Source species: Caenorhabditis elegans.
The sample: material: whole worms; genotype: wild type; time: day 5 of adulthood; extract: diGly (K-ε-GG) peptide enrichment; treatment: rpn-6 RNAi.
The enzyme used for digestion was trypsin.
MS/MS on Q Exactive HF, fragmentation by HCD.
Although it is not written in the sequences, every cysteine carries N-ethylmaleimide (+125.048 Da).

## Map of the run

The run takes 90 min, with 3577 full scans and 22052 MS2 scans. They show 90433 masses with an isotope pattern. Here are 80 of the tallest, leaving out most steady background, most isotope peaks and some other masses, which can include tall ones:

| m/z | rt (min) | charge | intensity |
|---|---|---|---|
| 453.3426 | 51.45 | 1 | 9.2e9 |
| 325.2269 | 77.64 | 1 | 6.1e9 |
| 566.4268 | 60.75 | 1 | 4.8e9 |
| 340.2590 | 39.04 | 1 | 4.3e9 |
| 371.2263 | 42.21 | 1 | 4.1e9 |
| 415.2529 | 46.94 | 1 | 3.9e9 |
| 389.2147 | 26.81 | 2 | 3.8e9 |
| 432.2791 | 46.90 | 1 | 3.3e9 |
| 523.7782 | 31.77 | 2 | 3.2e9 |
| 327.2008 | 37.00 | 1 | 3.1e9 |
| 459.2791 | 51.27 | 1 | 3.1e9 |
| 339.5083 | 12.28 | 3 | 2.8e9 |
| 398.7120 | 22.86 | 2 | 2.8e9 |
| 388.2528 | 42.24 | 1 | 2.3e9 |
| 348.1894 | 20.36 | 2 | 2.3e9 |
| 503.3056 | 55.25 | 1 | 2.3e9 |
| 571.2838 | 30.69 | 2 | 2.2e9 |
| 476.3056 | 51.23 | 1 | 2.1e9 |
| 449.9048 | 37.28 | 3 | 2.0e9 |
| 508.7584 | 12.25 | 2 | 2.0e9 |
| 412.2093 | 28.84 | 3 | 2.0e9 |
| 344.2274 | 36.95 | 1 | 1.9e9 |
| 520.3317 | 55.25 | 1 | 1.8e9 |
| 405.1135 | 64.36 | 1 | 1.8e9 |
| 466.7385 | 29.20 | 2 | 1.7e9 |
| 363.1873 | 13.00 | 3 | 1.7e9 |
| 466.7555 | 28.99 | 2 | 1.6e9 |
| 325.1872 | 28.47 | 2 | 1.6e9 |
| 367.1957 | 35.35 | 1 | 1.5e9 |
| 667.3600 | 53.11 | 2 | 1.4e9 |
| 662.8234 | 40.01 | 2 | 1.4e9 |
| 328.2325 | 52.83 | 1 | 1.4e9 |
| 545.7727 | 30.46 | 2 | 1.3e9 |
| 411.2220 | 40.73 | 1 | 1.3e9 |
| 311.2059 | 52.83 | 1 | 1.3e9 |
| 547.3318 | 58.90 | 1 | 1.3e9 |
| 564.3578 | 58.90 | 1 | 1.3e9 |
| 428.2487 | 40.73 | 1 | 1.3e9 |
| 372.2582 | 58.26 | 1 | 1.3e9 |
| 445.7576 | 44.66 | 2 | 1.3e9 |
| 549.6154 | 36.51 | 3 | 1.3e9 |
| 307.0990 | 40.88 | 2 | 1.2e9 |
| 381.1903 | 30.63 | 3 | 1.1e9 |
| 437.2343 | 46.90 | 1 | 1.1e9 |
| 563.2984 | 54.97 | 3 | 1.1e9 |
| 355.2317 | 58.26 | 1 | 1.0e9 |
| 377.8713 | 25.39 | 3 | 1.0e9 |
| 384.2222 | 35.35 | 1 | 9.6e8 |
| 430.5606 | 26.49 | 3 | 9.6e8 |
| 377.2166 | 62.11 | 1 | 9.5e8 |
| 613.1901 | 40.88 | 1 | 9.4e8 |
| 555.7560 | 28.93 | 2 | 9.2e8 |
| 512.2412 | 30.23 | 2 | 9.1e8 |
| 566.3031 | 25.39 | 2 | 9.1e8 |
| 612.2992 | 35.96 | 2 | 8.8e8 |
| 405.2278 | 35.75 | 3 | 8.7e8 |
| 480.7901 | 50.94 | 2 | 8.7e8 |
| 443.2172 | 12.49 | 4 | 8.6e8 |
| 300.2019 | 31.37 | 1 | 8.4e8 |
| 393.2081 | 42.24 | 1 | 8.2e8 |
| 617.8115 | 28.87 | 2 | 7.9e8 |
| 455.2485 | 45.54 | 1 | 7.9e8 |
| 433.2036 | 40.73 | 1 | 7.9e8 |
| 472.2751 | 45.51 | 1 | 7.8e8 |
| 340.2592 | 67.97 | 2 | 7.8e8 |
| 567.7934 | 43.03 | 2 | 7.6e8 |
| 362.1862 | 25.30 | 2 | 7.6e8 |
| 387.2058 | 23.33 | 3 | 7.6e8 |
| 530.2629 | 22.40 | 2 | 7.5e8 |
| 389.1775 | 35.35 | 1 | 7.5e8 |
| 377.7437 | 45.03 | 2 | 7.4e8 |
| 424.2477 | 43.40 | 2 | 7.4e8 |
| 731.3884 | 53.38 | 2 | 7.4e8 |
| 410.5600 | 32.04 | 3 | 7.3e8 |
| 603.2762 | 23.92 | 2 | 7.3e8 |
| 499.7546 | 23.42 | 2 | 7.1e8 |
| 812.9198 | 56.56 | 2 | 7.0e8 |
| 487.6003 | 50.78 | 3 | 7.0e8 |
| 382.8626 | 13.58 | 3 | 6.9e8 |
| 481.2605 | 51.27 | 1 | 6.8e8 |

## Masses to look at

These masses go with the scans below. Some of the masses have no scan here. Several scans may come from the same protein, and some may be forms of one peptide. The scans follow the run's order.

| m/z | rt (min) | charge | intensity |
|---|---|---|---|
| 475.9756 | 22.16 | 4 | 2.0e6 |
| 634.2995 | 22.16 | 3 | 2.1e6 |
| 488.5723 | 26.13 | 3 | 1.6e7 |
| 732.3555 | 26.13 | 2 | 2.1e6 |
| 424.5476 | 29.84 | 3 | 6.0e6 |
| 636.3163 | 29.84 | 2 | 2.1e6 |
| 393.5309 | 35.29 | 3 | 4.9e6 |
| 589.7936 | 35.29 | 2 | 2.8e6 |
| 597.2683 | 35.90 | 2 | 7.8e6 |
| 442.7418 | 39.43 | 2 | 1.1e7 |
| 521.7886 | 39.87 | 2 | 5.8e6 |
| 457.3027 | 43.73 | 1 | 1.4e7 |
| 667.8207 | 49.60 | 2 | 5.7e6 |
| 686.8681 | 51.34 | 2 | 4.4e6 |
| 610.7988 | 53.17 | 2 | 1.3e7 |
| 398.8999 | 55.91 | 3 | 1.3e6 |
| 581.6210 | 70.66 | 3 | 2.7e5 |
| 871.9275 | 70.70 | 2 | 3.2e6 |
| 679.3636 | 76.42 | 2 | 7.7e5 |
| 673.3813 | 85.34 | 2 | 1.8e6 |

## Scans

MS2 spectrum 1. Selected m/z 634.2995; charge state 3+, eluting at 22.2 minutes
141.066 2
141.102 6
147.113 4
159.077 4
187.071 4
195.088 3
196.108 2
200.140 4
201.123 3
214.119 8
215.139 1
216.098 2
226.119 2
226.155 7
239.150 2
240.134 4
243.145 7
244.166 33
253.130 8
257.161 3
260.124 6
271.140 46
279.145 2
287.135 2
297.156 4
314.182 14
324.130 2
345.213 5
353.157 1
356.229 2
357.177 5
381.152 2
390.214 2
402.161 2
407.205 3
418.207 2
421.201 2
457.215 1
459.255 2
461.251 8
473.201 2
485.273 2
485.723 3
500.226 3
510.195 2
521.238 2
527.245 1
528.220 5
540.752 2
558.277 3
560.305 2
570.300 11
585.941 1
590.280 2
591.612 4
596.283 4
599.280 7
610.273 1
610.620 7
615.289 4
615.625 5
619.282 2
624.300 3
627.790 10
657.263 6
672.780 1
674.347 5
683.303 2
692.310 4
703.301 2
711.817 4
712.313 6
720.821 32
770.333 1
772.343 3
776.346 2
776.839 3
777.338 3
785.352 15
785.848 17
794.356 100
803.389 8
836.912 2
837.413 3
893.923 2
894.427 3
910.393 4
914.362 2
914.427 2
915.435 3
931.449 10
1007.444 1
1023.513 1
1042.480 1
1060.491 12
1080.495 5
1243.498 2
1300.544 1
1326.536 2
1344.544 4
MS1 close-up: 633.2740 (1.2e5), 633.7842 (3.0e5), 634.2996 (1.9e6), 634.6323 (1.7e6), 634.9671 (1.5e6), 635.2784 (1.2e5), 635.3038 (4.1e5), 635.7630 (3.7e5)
ID: AK(gg)FGEGHEQENTNTPK
P(correct): 99%
Next best: none
Source protein: Transcriptional activator plp-1 (plp-1, Q94230)
Annotated peaks: y14²⁺ (794.356); y2 (244.166); y13²⁺ (720.821); y14-NH3²⁺ (785.848); y14-H2O²⁺ (785.352); b2 (314.182); y9 (1060.491); y8 (931.449); y11²⁺ (627.790); y7 (803.389); b3 (461.251); y15³⁺ (610.620); y2-H2O (226.155); y10²⁺ (599.280); y13-NH3²⁺ (712.313); b9-H2O (1080.495); y3 (345.213); y6 (674.347); y1 (147.113); y13-H2O²⁺ (711.817); y12²⁺ (692.310); b2-NH3 (297.156); int. GE (187.071); int. GE-CO (159.077); int. GH (195.088); b8²⁺ (485.723); y5 (560.305); int. K(gg)F (390.214); int. QENT (473.201); b9-H2O²⁺ (540.752); b7²⁺ (421.201); int. NT (216.098); y8-NH3 (914.427); y4 (459.255); y12-H2O²⁺ (683.303); int. GEGH (381.152); y11-NH3²⁺ (619.282); int. EGH (324.130); y9-H2O (1042.480); b13-NH3²⁺ (770.333)

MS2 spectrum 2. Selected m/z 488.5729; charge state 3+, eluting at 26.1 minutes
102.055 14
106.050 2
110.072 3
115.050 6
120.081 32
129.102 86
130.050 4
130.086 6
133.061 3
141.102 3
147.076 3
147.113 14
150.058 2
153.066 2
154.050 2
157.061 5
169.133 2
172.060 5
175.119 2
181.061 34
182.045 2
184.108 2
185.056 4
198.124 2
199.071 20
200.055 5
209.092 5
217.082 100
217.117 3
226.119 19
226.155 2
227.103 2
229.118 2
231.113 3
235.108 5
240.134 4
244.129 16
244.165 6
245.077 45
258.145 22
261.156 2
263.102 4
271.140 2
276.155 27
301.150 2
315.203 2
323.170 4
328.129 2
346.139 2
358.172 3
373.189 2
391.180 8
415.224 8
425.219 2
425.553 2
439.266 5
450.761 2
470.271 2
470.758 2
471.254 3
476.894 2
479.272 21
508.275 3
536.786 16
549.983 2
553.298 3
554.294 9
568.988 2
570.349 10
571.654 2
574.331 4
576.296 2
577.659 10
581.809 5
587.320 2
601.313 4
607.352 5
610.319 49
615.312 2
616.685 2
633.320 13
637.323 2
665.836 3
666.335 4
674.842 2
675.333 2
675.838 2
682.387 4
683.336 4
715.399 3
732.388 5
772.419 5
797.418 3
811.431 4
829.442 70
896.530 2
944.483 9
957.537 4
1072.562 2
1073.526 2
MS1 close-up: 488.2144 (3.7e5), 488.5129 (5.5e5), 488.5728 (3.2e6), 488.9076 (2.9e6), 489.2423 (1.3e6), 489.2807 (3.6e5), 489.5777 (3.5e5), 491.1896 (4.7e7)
ID: DEFDKPVK(gg)DEK
P(correct): 99%
Next best: none
Source protein: V-type proton ATPase 116 kDa subunit a 3 (vha-6, G5EGP4)
Annotated peaks: a2 (217.082); y1-H2O (129.102); y6 (829.442); y9²⁺ (610.319); b2 (245.077); Imm-F (120.081); y2 (276.155); y2-H2O (258.145); y7²⁺ (479.272); int. DK (244.129); y8²⁺ (536.786); Imm-E (102.055); y1 (147.113); y4 (633.320); int. PVK(gg)D (554.294); y3 (391.180); y6²⁺ (415.224); y1-NH3 (130.086); y5 (732.388); int. PVK(gg) (439.266); int. FD-CO (235.108); y6-H2O (811.431); y9-H2O²⁺ (601.313); int. PVK(gg)DE (683.336); y10-H2O²⁺+i (666.335); y7 (957.537); int. FD (263.102); y10-H2O²⁺ (665.836); int. K(gg)D (358.172); b8 (1073.526); y7-NH3²⁺ (470.758); y10²⁺ (674.842); int. KP (226.155); y4-H2O (615.312); y8 (1072.562); y7-H2O²⁺ (470.271)

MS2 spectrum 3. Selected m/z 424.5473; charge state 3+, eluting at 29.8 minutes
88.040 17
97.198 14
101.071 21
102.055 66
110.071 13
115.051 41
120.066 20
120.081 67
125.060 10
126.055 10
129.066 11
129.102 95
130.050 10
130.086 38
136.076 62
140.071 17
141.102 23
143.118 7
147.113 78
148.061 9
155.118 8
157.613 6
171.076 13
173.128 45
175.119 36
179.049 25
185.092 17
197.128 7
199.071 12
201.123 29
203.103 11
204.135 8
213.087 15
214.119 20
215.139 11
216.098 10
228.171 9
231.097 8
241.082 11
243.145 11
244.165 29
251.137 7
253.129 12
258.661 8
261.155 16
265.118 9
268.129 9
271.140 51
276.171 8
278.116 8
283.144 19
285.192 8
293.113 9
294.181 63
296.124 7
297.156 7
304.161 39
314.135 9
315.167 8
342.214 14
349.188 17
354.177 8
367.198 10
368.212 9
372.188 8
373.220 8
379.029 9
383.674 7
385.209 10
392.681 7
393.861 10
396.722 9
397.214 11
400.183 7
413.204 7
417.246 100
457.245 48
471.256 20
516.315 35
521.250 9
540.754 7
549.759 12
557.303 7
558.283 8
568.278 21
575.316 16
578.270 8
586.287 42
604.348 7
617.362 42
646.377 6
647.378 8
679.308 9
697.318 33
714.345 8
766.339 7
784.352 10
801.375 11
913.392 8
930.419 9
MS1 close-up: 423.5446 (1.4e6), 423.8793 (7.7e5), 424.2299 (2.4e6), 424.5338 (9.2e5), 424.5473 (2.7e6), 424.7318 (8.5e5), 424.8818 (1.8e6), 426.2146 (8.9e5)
ID: VK(gg)ESQEYFK
P(correct): 99%
Next best: none
Source protein: Peroxiredoxin prdx-2 (prdx-2, A0A0K3AUJ9)
Annotated peaks: y1-H2O (129.102); y1 (147.113); Imm-F (120.081); Imm-E (102.055); y2 (294.181); Imm-Y (136.076); y3 (457.245); y4 (586.287); y1-NH3 (130.086); y5-NH3 (697.318); y4-H2O (568.278); Imm-Q (101.071); b3 (471.256); b2 (342.214); y6 (801.375); y6-NH3 (784.352); y7 (930.419); y7-NH3 (913.392); y8-NH3²⁺ (578.270); y5 (714.345); y2-H2O (276.171); b4 (558.283); y6-NH3²⁺ (392.681)

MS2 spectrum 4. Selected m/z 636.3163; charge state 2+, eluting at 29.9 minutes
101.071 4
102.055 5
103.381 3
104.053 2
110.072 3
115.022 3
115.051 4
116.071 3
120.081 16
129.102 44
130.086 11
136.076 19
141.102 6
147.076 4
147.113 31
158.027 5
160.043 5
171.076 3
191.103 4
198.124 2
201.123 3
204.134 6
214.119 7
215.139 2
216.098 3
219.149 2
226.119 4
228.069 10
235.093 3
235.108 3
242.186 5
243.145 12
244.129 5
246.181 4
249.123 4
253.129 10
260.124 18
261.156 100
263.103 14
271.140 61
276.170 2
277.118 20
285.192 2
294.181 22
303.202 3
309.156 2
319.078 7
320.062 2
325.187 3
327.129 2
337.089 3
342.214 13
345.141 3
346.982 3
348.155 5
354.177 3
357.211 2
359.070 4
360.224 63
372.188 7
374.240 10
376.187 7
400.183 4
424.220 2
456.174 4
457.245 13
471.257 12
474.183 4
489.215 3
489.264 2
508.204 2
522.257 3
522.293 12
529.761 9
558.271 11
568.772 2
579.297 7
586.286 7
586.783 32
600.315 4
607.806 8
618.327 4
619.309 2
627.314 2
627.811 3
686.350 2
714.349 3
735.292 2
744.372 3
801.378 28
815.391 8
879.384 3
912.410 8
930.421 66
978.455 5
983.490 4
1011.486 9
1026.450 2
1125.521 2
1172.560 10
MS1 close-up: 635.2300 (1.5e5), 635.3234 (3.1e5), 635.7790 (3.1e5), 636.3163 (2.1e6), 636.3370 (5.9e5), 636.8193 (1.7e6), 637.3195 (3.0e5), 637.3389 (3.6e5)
Same neutral mass as scan 3, at another charge and at about the same time. Recurring here: that scan's b3, y1, y2, y3, y4, y5, y6 and y7.
ID: VK(gg)ESQEYFK
P(correct): 99%
Next best: none
Source protein: Peroxiredoxin prdx-2 (prdx-2, A0A0K3AUJ9)
Annotated peaks: y7 (930.421); y1-H2O (129.102); y8²⁺ (586.783); y1 (147.113); y6 (801.378); y2 (294.181); Imm-Y (136.076); Imm-F (120.081); b2 (342.214); y3 (457.245); b3 (471.257); y1-NH3 (130.086); y8 (1172.560); b6 (815.391); y7-H2O (912.410); y4 (586.286); Imm-E (102.055); b7 (978.455); Imm-Q (101.071); int. ESQE (474.183); y5 (714.349); int. ESQ (345.141); precursor-NH3²⁺ (627.811); b2-NH3 (325.187); int. SQEY (508.204); precursor-H2O²⁺ (627.314); b8 (1125.521); int. ESQ-H2O (327.129); y2-H2O (276.170); b5 (686.350)

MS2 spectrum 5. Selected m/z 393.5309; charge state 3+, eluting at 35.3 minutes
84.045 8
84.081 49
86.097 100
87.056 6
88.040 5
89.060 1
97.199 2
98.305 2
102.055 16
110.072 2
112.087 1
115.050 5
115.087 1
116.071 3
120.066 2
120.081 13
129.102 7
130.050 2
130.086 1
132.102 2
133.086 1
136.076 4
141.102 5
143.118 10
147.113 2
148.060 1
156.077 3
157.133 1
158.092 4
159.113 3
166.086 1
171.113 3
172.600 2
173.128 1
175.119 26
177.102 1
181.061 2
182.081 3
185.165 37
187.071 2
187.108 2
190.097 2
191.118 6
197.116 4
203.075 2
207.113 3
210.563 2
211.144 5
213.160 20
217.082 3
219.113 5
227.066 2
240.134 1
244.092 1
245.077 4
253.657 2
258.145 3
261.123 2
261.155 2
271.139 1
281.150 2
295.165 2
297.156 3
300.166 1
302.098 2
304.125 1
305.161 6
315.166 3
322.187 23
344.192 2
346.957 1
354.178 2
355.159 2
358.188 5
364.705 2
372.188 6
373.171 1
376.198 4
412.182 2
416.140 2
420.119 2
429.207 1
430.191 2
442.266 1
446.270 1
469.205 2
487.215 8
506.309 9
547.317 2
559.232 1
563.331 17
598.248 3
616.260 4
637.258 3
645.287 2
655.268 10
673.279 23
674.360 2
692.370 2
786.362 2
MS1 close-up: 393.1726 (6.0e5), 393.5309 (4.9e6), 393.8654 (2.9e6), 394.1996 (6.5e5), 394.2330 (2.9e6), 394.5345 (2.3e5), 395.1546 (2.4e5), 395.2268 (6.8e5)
ID: K(gg)EDEGIAFR
P(correct): 99%
Next best: none
Source protein: Peroxiredoxin prdx-2 (prdx-2, A0A0K3AUJ9)
Annotated peaks: Imm-L/I (86.097); y1 (175.119); y2 (322.187); b5 (673.279); y5 (563.331); Imm-E (102.055); Imm-F (120.081); b5-H2O (655.268); int. GI-CO (143.118); y4 (506.309); Imm-E-H2O (84.045); b3 (487.215); int. AF-CO (191.118); b2 (372.188); y2-NH3 (305.161); Imm-D (88.040); int. AF (219.113); int. ED (245.077); y3²⁺ (197.116); b4 (616.260); y3-NH3 (376.198); y1-NH3 (158.092); b4-H2O (598.248); int. GI (171.113); int. ED-CO (217.082); b3-H2O (469.205); a5 (645.287); b6 (786.362); b2-H2O (354.178); a2 (344.192); int. EG (187.071); y6 (692.370); int. DEG (302.098); y4²⁺ (253.657); int. ED-H2O (227.066); b2-NH3 (355.159); y6-H2O (674.360); Imm-R-NH3 (112.087); b7²⁺ (429.207)

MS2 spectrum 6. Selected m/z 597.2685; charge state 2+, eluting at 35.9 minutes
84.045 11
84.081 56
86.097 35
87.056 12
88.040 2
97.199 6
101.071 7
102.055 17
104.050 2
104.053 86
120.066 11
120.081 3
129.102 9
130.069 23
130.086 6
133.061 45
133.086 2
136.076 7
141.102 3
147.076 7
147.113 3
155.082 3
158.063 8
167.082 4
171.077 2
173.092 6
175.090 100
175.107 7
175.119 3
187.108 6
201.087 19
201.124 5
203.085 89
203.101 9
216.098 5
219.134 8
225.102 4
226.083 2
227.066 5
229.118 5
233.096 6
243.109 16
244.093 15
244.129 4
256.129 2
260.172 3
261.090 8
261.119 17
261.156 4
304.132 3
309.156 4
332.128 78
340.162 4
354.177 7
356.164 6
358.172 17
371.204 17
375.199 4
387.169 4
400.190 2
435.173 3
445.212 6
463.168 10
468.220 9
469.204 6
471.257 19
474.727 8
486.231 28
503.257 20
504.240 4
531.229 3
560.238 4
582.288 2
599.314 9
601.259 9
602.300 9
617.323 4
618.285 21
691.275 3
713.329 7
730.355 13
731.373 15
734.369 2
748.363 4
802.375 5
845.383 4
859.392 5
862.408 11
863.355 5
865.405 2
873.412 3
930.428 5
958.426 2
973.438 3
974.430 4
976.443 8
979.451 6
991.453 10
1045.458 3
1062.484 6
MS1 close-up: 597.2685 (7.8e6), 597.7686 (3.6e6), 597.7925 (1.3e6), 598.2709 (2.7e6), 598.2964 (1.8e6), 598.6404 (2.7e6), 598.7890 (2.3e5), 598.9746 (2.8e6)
ID: MAEMLDK(gg)QN
P(correct): 99%
Next best: none
Source protein: DUF305 domain-containing protein (CELE_F26F2.4, L8EC31)
Annotated peaks: a2 (175.090); b2 (203.085); Imm-M (104.053); b3 (332.128); y1 (133.061); Imm-L/I (86.097); y3-NH3 (486.231); y4 (618.285); y3 (503.257); int. LDK(gg) (471.257); int. AE (201.087); int. K(gg)Q (371.204); Imm-E (102.055); int. DK(gg) (358.172); y2 (261.119); y2-H2O (243.109); y5 (731.373); y2-NH3 (244.093); Imm-N (87.056); Imm-E-H2O (84.045); y6 (862.408); b4 (463.168); y7 (991.453); int. LDK(gg)Q (599.314); int. MLDK(gg) (602.300); y4-NH3 (601.259); int. EM (261.090); Imm-Q (101.071); int. AE-CO (173.092); y8 (1062.484); int. EM-CO (233.096); int. AEML (445.212); int. LD (229.118); int. LD-CO (201.124); y6-NH3 (845.383); y7-NH3 (974.430); y7-H2O (973.438); b6 (691.275); a4 (435.173); y8-NH3 (1045.458); a3 (304.132); Imm-D (88.040)

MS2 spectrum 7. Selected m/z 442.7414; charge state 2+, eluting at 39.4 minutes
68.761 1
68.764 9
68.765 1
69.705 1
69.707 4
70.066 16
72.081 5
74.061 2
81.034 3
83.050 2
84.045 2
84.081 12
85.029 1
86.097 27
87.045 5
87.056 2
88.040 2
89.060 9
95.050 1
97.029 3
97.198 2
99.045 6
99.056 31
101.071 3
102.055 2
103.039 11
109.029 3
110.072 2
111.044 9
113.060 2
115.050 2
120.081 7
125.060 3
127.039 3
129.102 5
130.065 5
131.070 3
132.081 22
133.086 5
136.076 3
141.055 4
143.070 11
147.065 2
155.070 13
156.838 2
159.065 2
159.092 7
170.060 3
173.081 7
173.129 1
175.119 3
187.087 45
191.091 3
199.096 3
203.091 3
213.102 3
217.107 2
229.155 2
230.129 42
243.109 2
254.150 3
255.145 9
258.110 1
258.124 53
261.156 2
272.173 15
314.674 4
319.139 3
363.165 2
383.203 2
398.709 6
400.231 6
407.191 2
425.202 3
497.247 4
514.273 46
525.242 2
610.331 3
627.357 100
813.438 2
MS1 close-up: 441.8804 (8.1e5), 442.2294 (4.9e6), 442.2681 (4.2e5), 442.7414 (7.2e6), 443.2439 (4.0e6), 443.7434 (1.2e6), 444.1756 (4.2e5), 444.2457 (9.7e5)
ID: AWINQPR
P(correct): 99%
Next best: none
Source protein: Peroxiredoxin prdx-2 (prdx-2, A0A0K3AUJ9)
Annotated peaks: y5 (627.357); b2 (258.124); y4 (514.273); a2 (230.129); Imm-L/I (86.097); Imm-P (70.066); y2 (272.173); y2-NH3 (255.145); Imm-W (159.092); y3 (400.231); y6-NH3²⁺ (398.709); y4-NH3 (497.247); y1 (175.119); y5-NH3 (610.331); Imm-Q (101.071); y6 (813.438); Imm-N (87.056); Imm-Q-NH3 (84.045); int. NQ (243.109); y3-NH3 (383.203)

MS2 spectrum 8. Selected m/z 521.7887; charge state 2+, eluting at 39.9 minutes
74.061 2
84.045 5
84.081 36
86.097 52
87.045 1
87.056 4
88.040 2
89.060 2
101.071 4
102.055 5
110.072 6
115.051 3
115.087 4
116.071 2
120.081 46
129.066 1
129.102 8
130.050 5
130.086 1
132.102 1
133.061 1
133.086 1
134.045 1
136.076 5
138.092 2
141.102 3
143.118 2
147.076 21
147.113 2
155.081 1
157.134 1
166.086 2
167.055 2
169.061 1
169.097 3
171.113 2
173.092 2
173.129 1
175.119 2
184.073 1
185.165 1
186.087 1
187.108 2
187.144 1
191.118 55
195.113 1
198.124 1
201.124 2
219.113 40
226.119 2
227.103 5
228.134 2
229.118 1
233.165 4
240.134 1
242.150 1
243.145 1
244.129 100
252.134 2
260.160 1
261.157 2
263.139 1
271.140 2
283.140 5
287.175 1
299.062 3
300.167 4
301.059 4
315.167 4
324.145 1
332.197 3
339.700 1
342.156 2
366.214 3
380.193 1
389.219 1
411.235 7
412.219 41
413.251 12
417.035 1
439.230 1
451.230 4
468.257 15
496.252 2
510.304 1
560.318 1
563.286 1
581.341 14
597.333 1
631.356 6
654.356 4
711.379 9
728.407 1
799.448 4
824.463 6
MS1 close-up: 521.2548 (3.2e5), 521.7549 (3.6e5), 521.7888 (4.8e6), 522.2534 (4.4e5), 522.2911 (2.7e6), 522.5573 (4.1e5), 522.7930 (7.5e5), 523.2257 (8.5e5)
ID: AFIGK(gg)PAPQ
P(correct): 99%
Next best: none
Source protein: Peroxiredoxin prdx-2 (prdx-2, A0A0K3AUJ9)
Annotated peaks: y2 (244.129); a2 (191.118); Imm-L/I (86.097); Imm-F (120.081); y4 (412.219); b2 (219.113); y1 (147.076); int. GK(gg)PA (468.257); int. IGK(gg) (413.251); y6 (711.379); int. K(gg)PA (411.235); y7 (824.463); b5 (631.356); y2-NH3 (227.103); Imm-Q-NH3 (84.045); y1-NH3 (130.050); y3 (315.167); b7 (799.448); int. GK(gg) (300.167); Imm-Q (101.071); y5 (654.356); int. PA-CO (141.102); b3 (332.197); int. PA (169.097); y2-H2O (226.119); int. IG-CO (143.118); int. IG (171.113); b6 (728.407); int. FIGK(gg) (560.318); int. IGK(gg)P (510.304); y1-H2O (129.066); b4 (389.219)

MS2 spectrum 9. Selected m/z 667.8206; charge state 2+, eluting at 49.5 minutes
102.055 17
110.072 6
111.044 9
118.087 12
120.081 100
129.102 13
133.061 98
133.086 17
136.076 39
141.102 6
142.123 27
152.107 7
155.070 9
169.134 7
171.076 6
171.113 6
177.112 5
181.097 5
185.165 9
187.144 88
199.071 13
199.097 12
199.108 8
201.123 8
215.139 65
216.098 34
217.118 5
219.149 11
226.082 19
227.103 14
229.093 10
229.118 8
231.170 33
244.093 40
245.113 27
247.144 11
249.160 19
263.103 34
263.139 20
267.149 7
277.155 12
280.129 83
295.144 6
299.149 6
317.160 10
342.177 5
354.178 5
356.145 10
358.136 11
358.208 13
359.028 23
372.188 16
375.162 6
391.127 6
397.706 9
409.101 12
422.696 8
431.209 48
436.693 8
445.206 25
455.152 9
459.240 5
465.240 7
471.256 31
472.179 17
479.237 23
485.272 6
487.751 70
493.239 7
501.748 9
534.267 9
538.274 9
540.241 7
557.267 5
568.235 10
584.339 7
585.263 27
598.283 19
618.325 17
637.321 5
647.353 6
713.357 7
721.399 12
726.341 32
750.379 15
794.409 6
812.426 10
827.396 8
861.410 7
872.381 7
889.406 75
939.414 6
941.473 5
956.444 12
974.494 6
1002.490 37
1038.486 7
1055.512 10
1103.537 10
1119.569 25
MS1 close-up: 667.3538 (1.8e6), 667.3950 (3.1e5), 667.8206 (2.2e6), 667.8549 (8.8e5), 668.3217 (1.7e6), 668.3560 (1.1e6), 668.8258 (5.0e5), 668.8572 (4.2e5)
ID: NENNLK(gg)EVFN
P(correct): 99%
Next best: none
Source protein: DUF305 domain-containing protein (CELE_F26F2.4, L8EC31)
Annotated peaks: Imm-F (120.081); y1 (133.061); y2 (280.129); b2 (244.093); a2 (216.098); y2-NH3 (263.103); int. K(gg)EV (471.256); b5 (585.263); b2-H2O (226.082); b4 (472.179); Imm-E (102.055); int. K(gg)EVF (618.325); y5 (750.379); b7 (956.444); b3 (358.136); b5-NH3 (568.235); b8 (1055.512); b4-NH3 (455.152); b6 (827.396); int. LK(gg)EV (584.339); b8-NH3 (1038.486); int. LK(gg)E (485.272); b7-NH3 (939.414); a5 (557.267); int. NNL (342.177)

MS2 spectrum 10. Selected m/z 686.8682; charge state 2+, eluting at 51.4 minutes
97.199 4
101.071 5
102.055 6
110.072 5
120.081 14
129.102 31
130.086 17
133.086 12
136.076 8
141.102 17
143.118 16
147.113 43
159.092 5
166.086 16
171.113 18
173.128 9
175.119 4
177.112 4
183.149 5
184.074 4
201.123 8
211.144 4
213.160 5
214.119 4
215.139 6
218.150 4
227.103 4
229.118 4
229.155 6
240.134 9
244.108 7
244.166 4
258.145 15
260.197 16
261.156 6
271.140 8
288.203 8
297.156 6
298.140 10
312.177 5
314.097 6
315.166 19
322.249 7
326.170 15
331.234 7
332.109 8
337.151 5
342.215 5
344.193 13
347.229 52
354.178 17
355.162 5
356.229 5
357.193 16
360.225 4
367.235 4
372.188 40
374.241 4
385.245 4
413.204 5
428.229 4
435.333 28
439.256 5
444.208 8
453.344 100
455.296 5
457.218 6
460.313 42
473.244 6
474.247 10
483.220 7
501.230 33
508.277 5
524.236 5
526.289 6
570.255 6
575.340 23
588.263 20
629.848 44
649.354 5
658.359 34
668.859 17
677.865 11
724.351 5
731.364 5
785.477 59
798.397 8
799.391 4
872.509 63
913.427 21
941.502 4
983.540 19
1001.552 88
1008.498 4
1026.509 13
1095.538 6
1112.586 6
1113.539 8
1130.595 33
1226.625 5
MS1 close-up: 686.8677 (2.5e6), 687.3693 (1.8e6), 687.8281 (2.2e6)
ID: K(gg)EESPIDISIK
P(correct): 99%
Next best: none
Source protein: DUF305 domain-containing protein (CELE_F26F2.4, L8EC31)
Annotated peaks: y9 (1001.552); y8 (872.509); y7 (785.477); y3 (347.229); y1 (147.113); y4 (460.313); b2 (372.188); y10 (1130.595); b3 (501.230); y1-H2O (129.102); y5 (575.340); b7 (913.427); b4 (588.263); y9-H2O (983.540); y1-NH3 (130.086); b2-H2O (354.178); y2 (260.197); int. PID (326.170); b8 (1026.509); a2 (344.193); precursor-H2O²⁺ (677.865); int. IS-CO (173.128); int. IS (201.123); b6 (798.397); b9 (1113.539); b3-H2O (483.220); b7²⁺ (457.218); int. PIDIS (526.289); b9-H2O (1095.538); Imm-E (102.055); y10-H2O (1112.586); b4-H2O (570.255); int. PI-CO (183.149); b2-NH3 (355.162); int. SPID (413.204); int. PIDI (439.256); b10 (1226.625); b8-H2O (1008.498); int. PI (211.144); int. ID (229.118)

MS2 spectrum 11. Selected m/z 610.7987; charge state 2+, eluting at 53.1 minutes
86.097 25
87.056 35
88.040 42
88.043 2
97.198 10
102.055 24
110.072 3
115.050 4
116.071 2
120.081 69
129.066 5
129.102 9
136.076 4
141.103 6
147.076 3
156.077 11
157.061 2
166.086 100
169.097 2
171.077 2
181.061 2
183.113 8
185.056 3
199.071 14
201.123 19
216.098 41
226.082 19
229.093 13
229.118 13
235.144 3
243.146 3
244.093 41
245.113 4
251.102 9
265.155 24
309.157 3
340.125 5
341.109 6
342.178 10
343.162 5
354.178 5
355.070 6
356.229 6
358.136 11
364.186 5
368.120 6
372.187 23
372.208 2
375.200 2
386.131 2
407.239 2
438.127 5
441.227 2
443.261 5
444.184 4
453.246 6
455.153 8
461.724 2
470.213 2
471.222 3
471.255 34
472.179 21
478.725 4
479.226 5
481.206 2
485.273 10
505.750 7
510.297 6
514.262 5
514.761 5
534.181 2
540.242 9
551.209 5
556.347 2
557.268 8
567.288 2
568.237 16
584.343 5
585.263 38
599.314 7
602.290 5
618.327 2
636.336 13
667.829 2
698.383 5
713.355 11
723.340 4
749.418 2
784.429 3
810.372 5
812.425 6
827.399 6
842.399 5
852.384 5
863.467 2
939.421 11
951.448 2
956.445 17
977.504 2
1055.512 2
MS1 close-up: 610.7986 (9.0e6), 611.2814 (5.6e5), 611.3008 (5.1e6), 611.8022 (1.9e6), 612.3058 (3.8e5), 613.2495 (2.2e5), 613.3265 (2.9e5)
Against scan 9, this peptide measures about 114.04 Da lighter. Recurring here: scan 9's b2, b3, b4, b5, b6, b7 and b8. Moved by the same mass: scan 9's y2 to 166.086 (y1 here), y5 to 636.336 (y4 here).
ID: NENNLK(gg)EVF
P(correct): 99%
Next best: none
Source protein: DUF305 domain-containing protein (CELE_F26F2.4, L8EC31)
Annotated peaks: y1 (166.086); Imm-F (120.081); b2 (244.093); a2 (216.098); b5 (585.263); a1 (87.056); int. K(gg)EV (471.255); Imm-L/I (86.097); Imm-E (102.055); y2 (265.155); int. K(gg)E (372.187); b4 (472.179); b2-H2O (226.082); int. EV-CO (201.123); b7 (956.445); b5-NH3 (568.237); int. EV (229.118); y4 (636.336); int. NN (229.093); b3 (358.136); b7-NH3 (939.421); int. LK(gg)E (485.273); int. NNL (342.178); b4-NH3 (455.153); a5 (557.268); int. NLK(gg)E (599.314); int. K(gg)EV-H2O (453.246); int. LK(gg) (356.229); b6 (827.399); b3-NH3 (341.109); b3-H2O (340.125); precursor-NH3²⁺ (602.290); b6-NH3 (810.372); int. K(gg)E-H2O (354.178); int. LK(gg)EV (584.343); b7²⁺ (478.725); a4 (444.184); int. ENNL (471.222); b7-NH3²⁺ (470.213); y4-H2O (618.327); y5 (749.418); b8 (1055.512); y6 (863.467); y7 (977.504)

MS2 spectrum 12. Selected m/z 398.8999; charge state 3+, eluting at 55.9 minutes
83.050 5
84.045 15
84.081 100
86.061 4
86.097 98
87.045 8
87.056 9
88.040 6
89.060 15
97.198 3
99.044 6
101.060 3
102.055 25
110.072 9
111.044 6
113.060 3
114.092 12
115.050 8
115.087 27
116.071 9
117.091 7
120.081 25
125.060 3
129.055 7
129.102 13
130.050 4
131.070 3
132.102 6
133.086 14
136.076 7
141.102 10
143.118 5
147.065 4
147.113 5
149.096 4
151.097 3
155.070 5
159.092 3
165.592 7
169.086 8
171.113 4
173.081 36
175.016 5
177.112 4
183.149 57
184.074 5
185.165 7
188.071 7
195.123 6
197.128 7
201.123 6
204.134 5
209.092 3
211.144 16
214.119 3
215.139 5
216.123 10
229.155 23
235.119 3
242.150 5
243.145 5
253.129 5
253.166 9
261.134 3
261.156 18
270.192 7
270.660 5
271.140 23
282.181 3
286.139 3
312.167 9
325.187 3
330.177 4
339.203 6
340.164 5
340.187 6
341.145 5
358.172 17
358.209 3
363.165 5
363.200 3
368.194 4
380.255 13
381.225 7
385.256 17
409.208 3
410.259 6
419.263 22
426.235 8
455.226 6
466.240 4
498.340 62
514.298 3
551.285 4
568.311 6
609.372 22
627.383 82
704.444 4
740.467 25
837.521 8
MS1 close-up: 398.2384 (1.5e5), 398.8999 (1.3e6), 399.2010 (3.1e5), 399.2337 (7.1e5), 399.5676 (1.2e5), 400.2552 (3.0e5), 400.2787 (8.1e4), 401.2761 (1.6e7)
ID: DK(gg)PIELRPL
P(correct): 99%
Next best: none
Source protein: Probable cytochrome P450 CYP36A1 (cyp-36A1, P90771)
Annotated peaks: Imm-L/I (86.097); y5 (627.383); y4 (498.340); Imm-E (102.055); y6 (740.467); y2 (229.155); y5-H2O (609.372); y7²⁺ (419.263); b2 (358.172); y3 (385.256); y2-H2O (211.144); Imm-E-H2O (84.045); y1-H2O (114.092); y7 (837.521); b4 (568.311); b3 (455.226); a1 (88.040); y7-H2O²⁺ (410.259); y1 (132.102); int. PIE (340.187); b2-H2O (340.164); b2-NH3 (341.145); a2 (330.177); b4-NH3 (551.285)

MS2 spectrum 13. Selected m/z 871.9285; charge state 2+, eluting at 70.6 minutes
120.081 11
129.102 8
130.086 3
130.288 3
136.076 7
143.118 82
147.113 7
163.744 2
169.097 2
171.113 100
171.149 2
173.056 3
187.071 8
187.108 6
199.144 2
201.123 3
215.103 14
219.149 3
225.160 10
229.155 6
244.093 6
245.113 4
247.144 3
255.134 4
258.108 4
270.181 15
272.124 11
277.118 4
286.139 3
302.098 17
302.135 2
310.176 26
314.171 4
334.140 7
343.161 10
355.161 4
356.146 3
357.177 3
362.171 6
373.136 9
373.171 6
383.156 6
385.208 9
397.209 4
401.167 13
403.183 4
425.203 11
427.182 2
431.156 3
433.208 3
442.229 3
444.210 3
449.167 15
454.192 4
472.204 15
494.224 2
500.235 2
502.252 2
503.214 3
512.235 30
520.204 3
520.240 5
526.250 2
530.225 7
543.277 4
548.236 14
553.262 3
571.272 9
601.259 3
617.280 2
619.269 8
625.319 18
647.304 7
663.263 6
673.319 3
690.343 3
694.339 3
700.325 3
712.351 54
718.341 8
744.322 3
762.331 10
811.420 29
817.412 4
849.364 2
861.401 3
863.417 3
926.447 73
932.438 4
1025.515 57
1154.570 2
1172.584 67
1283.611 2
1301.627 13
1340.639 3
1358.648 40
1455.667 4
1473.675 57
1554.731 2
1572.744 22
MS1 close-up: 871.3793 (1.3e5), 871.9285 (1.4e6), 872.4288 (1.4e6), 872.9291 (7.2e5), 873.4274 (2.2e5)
ID: AVVDGEFVDVSLSDYK
P(correct): 99%
Next best: none
Source protein: Peroxiredoxin prdx-2 (prdx-2, A0A0K3AUJ9)
Annotated peaks: b2 (171.113); a2 (143.118); y8 (926.447); y10 (1172.584); y13 (1473.675); y9 (1025.515); y6 (712.351); y12 (1358.648); y4 (512.235); y7 (811.420); y2 (310.176); y14 (1572.744); y5 (625.319); int. DGE (302.098); int. DGEF (449.167); b3 (270.181); int. VD (215.103); int. VDGE (401.167); y11 (1301.627); Imm-F (120.081); y3 (425.203); int. VDG (272.124); b6 (571.272); b4 (385.208); int. GE (187.071); b7 (718.341); y1-H2O (129.102); y1 (147.113); int. GEF (334.140); Imm-Y (136.076); int. VS (187.108); int. FVD (362.171); y13-H2O (1455.667); int. VVD (314.171); a6 (543.277); b9 (932.438); int. EF (277.118); int. SLSD (403.183); b8 (817.412); b5 (442.229); y12-H2O (1340.639); int. FV (247.144); precursor-NH3²⁺ (863.417); y6-H2O (694.339); int. SL (201.123); y1-NH3 (130.086); b6-H2O (553.262); b7-H2O (700.325); int. FV-CO (219.149); int. GEFV (433.208); int. DG (173.056); a7 (690.343); int. VV (199.144); int. VS-H2O (169.097); y11-H2O (1283.611); y14-H2O (1554.731); int. VV-CO (171.149); y10-H2O (1154.570); int. DVS (302.135); y4-H2O (494.224)

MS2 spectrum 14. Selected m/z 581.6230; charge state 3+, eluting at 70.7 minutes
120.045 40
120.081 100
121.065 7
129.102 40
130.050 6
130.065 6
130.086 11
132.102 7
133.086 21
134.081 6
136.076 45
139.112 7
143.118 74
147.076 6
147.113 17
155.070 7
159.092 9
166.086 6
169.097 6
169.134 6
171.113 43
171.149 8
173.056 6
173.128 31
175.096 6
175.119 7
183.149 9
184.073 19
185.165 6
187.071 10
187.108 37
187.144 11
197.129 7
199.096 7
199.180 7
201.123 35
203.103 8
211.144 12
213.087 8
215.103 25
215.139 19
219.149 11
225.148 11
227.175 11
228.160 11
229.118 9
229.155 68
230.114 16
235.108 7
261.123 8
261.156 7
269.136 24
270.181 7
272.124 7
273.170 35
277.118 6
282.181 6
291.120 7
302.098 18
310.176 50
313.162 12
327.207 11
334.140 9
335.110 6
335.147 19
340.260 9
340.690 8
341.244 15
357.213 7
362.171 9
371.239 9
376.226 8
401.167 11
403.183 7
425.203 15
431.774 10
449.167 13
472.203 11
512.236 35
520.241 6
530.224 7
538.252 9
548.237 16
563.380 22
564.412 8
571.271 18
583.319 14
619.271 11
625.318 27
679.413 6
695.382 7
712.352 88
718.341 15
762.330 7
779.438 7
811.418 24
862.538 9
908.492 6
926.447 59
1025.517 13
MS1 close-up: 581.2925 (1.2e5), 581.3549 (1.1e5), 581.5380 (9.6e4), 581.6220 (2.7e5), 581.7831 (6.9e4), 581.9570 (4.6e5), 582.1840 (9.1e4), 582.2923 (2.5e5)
The same neutral mass as scan 13, in a different charge state and at about the same time. Recurring here: scan 13's y2, y3, y4, y5, y6, y7, y8 and y9.
ID: AVVDGEFVDVSLSDYK
P(correct): 99%
Next best: none
Source protein: Peroxiredoxin prdx-2 (prdx-2, A0A0K3AUJ9)
Annotated peaks: Imm-F (120.081); y6 (712.352); a2 (143.118); y8 (926.447); y2 (310.176); Imm-Y (136.076); b2 (171.113); y1-H2O (129.102); y4 (512.236); y5 (625.318); y7 (811.418); int. DGE (302.098); b6 (571.271); y1 (147.113); y3 (425.203); b7 (718.341); int. DGEF (449.167); y9 (1025.517); y5²⁺ (313.162); int. VDGE (401.167); y1-NH3 (130.086); int. FVD (362.171); int. GEF (334.140); int. VDG (272.124); b3 (270.181); int. SLSD (403.183); y2-NH3²⁺ (147.076)

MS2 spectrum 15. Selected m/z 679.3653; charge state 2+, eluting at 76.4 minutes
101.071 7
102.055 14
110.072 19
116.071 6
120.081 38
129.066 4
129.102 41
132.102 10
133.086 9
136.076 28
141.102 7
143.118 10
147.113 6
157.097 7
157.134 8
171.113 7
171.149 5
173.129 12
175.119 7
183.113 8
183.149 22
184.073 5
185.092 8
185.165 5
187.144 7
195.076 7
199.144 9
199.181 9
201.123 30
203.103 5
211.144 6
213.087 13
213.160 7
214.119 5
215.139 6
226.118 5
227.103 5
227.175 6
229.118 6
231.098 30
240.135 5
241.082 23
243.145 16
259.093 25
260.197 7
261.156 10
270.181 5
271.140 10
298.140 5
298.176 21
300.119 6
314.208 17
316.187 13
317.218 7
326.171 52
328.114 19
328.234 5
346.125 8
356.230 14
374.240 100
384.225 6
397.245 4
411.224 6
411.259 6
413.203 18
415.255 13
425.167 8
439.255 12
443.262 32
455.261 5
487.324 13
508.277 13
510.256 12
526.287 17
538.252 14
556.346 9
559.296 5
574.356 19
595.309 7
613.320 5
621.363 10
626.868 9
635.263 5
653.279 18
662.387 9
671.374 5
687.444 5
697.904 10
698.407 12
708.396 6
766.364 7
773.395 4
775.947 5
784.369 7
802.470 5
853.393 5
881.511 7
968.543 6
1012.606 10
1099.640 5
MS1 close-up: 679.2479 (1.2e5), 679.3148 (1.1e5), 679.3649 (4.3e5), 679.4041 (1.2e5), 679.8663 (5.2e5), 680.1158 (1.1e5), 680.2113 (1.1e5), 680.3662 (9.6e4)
ID: EESPIDISIK(gg)I
P(correct): 99%
Next best: none
Source protein: DUF305 domain-containing protein (CELE_F26F2.4, L8EC31)
Annotated peaks: y2 (374.240); int. PID (326.171); int. SIK(gg) (443.262); a2 (231.098); b2 (259.093); b2-H2O (241.082); int. SPI (298.176); b3-H2O (328.114); y4 (574.356); int. SPID (413.203); b6-H2O (653.279); int. ISI (314.208); int. PIDIS (526.287); b5-H2O (538.252); y2-H2O (356.230); a1 (102.055); y3 (487.324); int. PIDI (439.255); y1 (132.102); y8 (1012.606); y4-H2O (556.346); b4-H2O (425.167); b3 (346.125); b7 (784.369); b7-H2O (766.364); y9 (1099.640); b8-H2O (853.393); y5 (687.444); y6 (802.470)

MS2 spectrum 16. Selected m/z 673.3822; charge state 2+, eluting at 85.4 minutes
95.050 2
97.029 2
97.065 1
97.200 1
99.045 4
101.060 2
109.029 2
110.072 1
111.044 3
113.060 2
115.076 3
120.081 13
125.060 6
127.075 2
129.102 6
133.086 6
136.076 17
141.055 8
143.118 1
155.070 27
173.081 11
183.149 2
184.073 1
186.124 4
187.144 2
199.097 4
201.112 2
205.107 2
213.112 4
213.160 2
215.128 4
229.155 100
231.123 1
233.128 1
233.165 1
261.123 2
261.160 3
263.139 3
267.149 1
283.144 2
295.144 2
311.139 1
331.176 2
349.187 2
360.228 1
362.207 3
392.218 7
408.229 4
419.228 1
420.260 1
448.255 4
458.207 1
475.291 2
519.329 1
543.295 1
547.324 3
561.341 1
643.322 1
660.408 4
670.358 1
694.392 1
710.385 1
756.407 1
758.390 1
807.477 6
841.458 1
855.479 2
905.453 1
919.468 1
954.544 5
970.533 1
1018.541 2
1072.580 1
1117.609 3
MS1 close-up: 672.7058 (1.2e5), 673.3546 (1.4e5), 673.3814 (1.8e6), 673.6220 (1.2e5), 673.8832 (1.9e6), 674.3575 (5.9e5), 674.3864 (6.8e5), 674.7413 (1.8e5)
ID: GKYVVLFFYPL
P(correct): 99%
Next best: none
Source protein: Peroxiredoxin prdx-2 (prdx-2, A0A0K3AUJ9)
Annotated peaks: y2 (229.155); Imm-Y (136.076); Imm-F (120.081); y3 (392.218); b7 (807.477); b8 (954.544); b4 (448.255); int. LFF (408.229); b2 (186.124); b6 (660.408); int. LF (261.160); b5 (547.324); b9 (1117.609); int. YV (263.139); int. YVV (362.207); b3 (349.187); b3-H2O (331.176); int. FF (295.144); int. FY-CO (283.144); int. YP (261.123); int. YVVL (475.291); int. VL (213.160); int. VLF (360.228); int. FFY (458.207); a4 (420.260); int. YP-CO (233.128); int. FF-CO (267.149); int. LF-CO (233.165); a5 (519.329); int. FY (311.139)

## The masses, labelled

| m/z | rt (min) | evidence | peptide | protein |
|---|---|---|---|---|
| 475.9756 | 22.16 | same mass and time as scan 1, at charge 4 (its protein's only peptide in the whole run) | AK(gg)FGEGHEQENTNTPK | plp-1 (rests on one peptide) |
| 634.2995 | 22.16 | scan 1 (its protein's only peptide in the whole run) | AK(gg)FGEGHEQENTNTPK | plp-1 (rests on one peptide) |
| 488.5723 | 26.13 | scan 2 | DEFDKPVK(gg)DEK | vha-6 |
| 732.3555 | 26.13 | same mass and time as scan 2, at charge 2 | DEFDKPVK(gg)DEK | vha-6 |
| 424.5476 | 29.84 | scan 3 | VK(gg)ESQEYFK | prdx-2 |
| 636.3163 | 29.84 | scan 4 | VK(gg)ESQEYFK | prdx-2 |
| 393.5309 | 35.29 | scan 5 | K(gg)EDEGIAFR | prdx-2 |
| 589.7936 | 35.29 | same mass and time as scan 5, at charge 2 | K(gg)EDEGIAFR | prdx-2 |
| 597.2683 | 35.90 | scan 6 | MAEMLDK(gg)QN | DUF305 domain-containing protein (L8EC31) |
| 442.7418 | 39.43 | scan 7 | AWINQPR | prdx-2 |
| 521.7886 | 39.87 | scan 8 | AFIGK(gg)PAPQ | prdx-2 |
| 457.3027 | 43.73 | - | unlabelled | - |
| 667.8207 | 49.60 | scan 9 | NENNLK(gg)EVFN | DUF305 domain-containing protein (L8EC31) |
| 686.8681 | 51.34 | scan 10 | K(gg)EESPIDISIK | DUF305 domain-containing protein (L8EC31) |
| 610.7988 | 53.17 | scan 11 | NENNLK(gg)EVF | DUF305 domain-containing protein (L8EC31) |
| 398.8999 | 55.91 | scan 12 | DK(gg)PIELRPL | cyp-36A1 |
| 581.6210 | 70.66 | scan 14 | AVVDGEFVDVSLSDYK | prdx-2 |
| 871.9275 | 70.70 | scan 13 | AVVDGEFVDVSLSDYK | prdx-2 |
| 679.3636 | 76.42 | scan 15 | EESPIDISIK(gg)I | DUF305 domain-containing protein (L8EC31) |
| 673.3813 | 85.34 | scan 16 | GKYVVLFFYPL | prdx-2 |

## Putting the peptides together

- Scans 3, 4, 5, 7, 8, 13, 14 and 16: 6 peptides of Peroxiredoxin prdx-2 (prdx-2, A0A0K3AUJ9). These scans cover residues 10-18, 23-49, 89-95, 123-131 and 191-199 of its 201 residues.
- Scans 6, 9, 10, 11 and 15: 5 peptides of DUF305 domain-containing protein (CELE_F26F2.4, L8EC31). These scans cover residues 24-32, 64-73 and 80-91 of its 93 residues.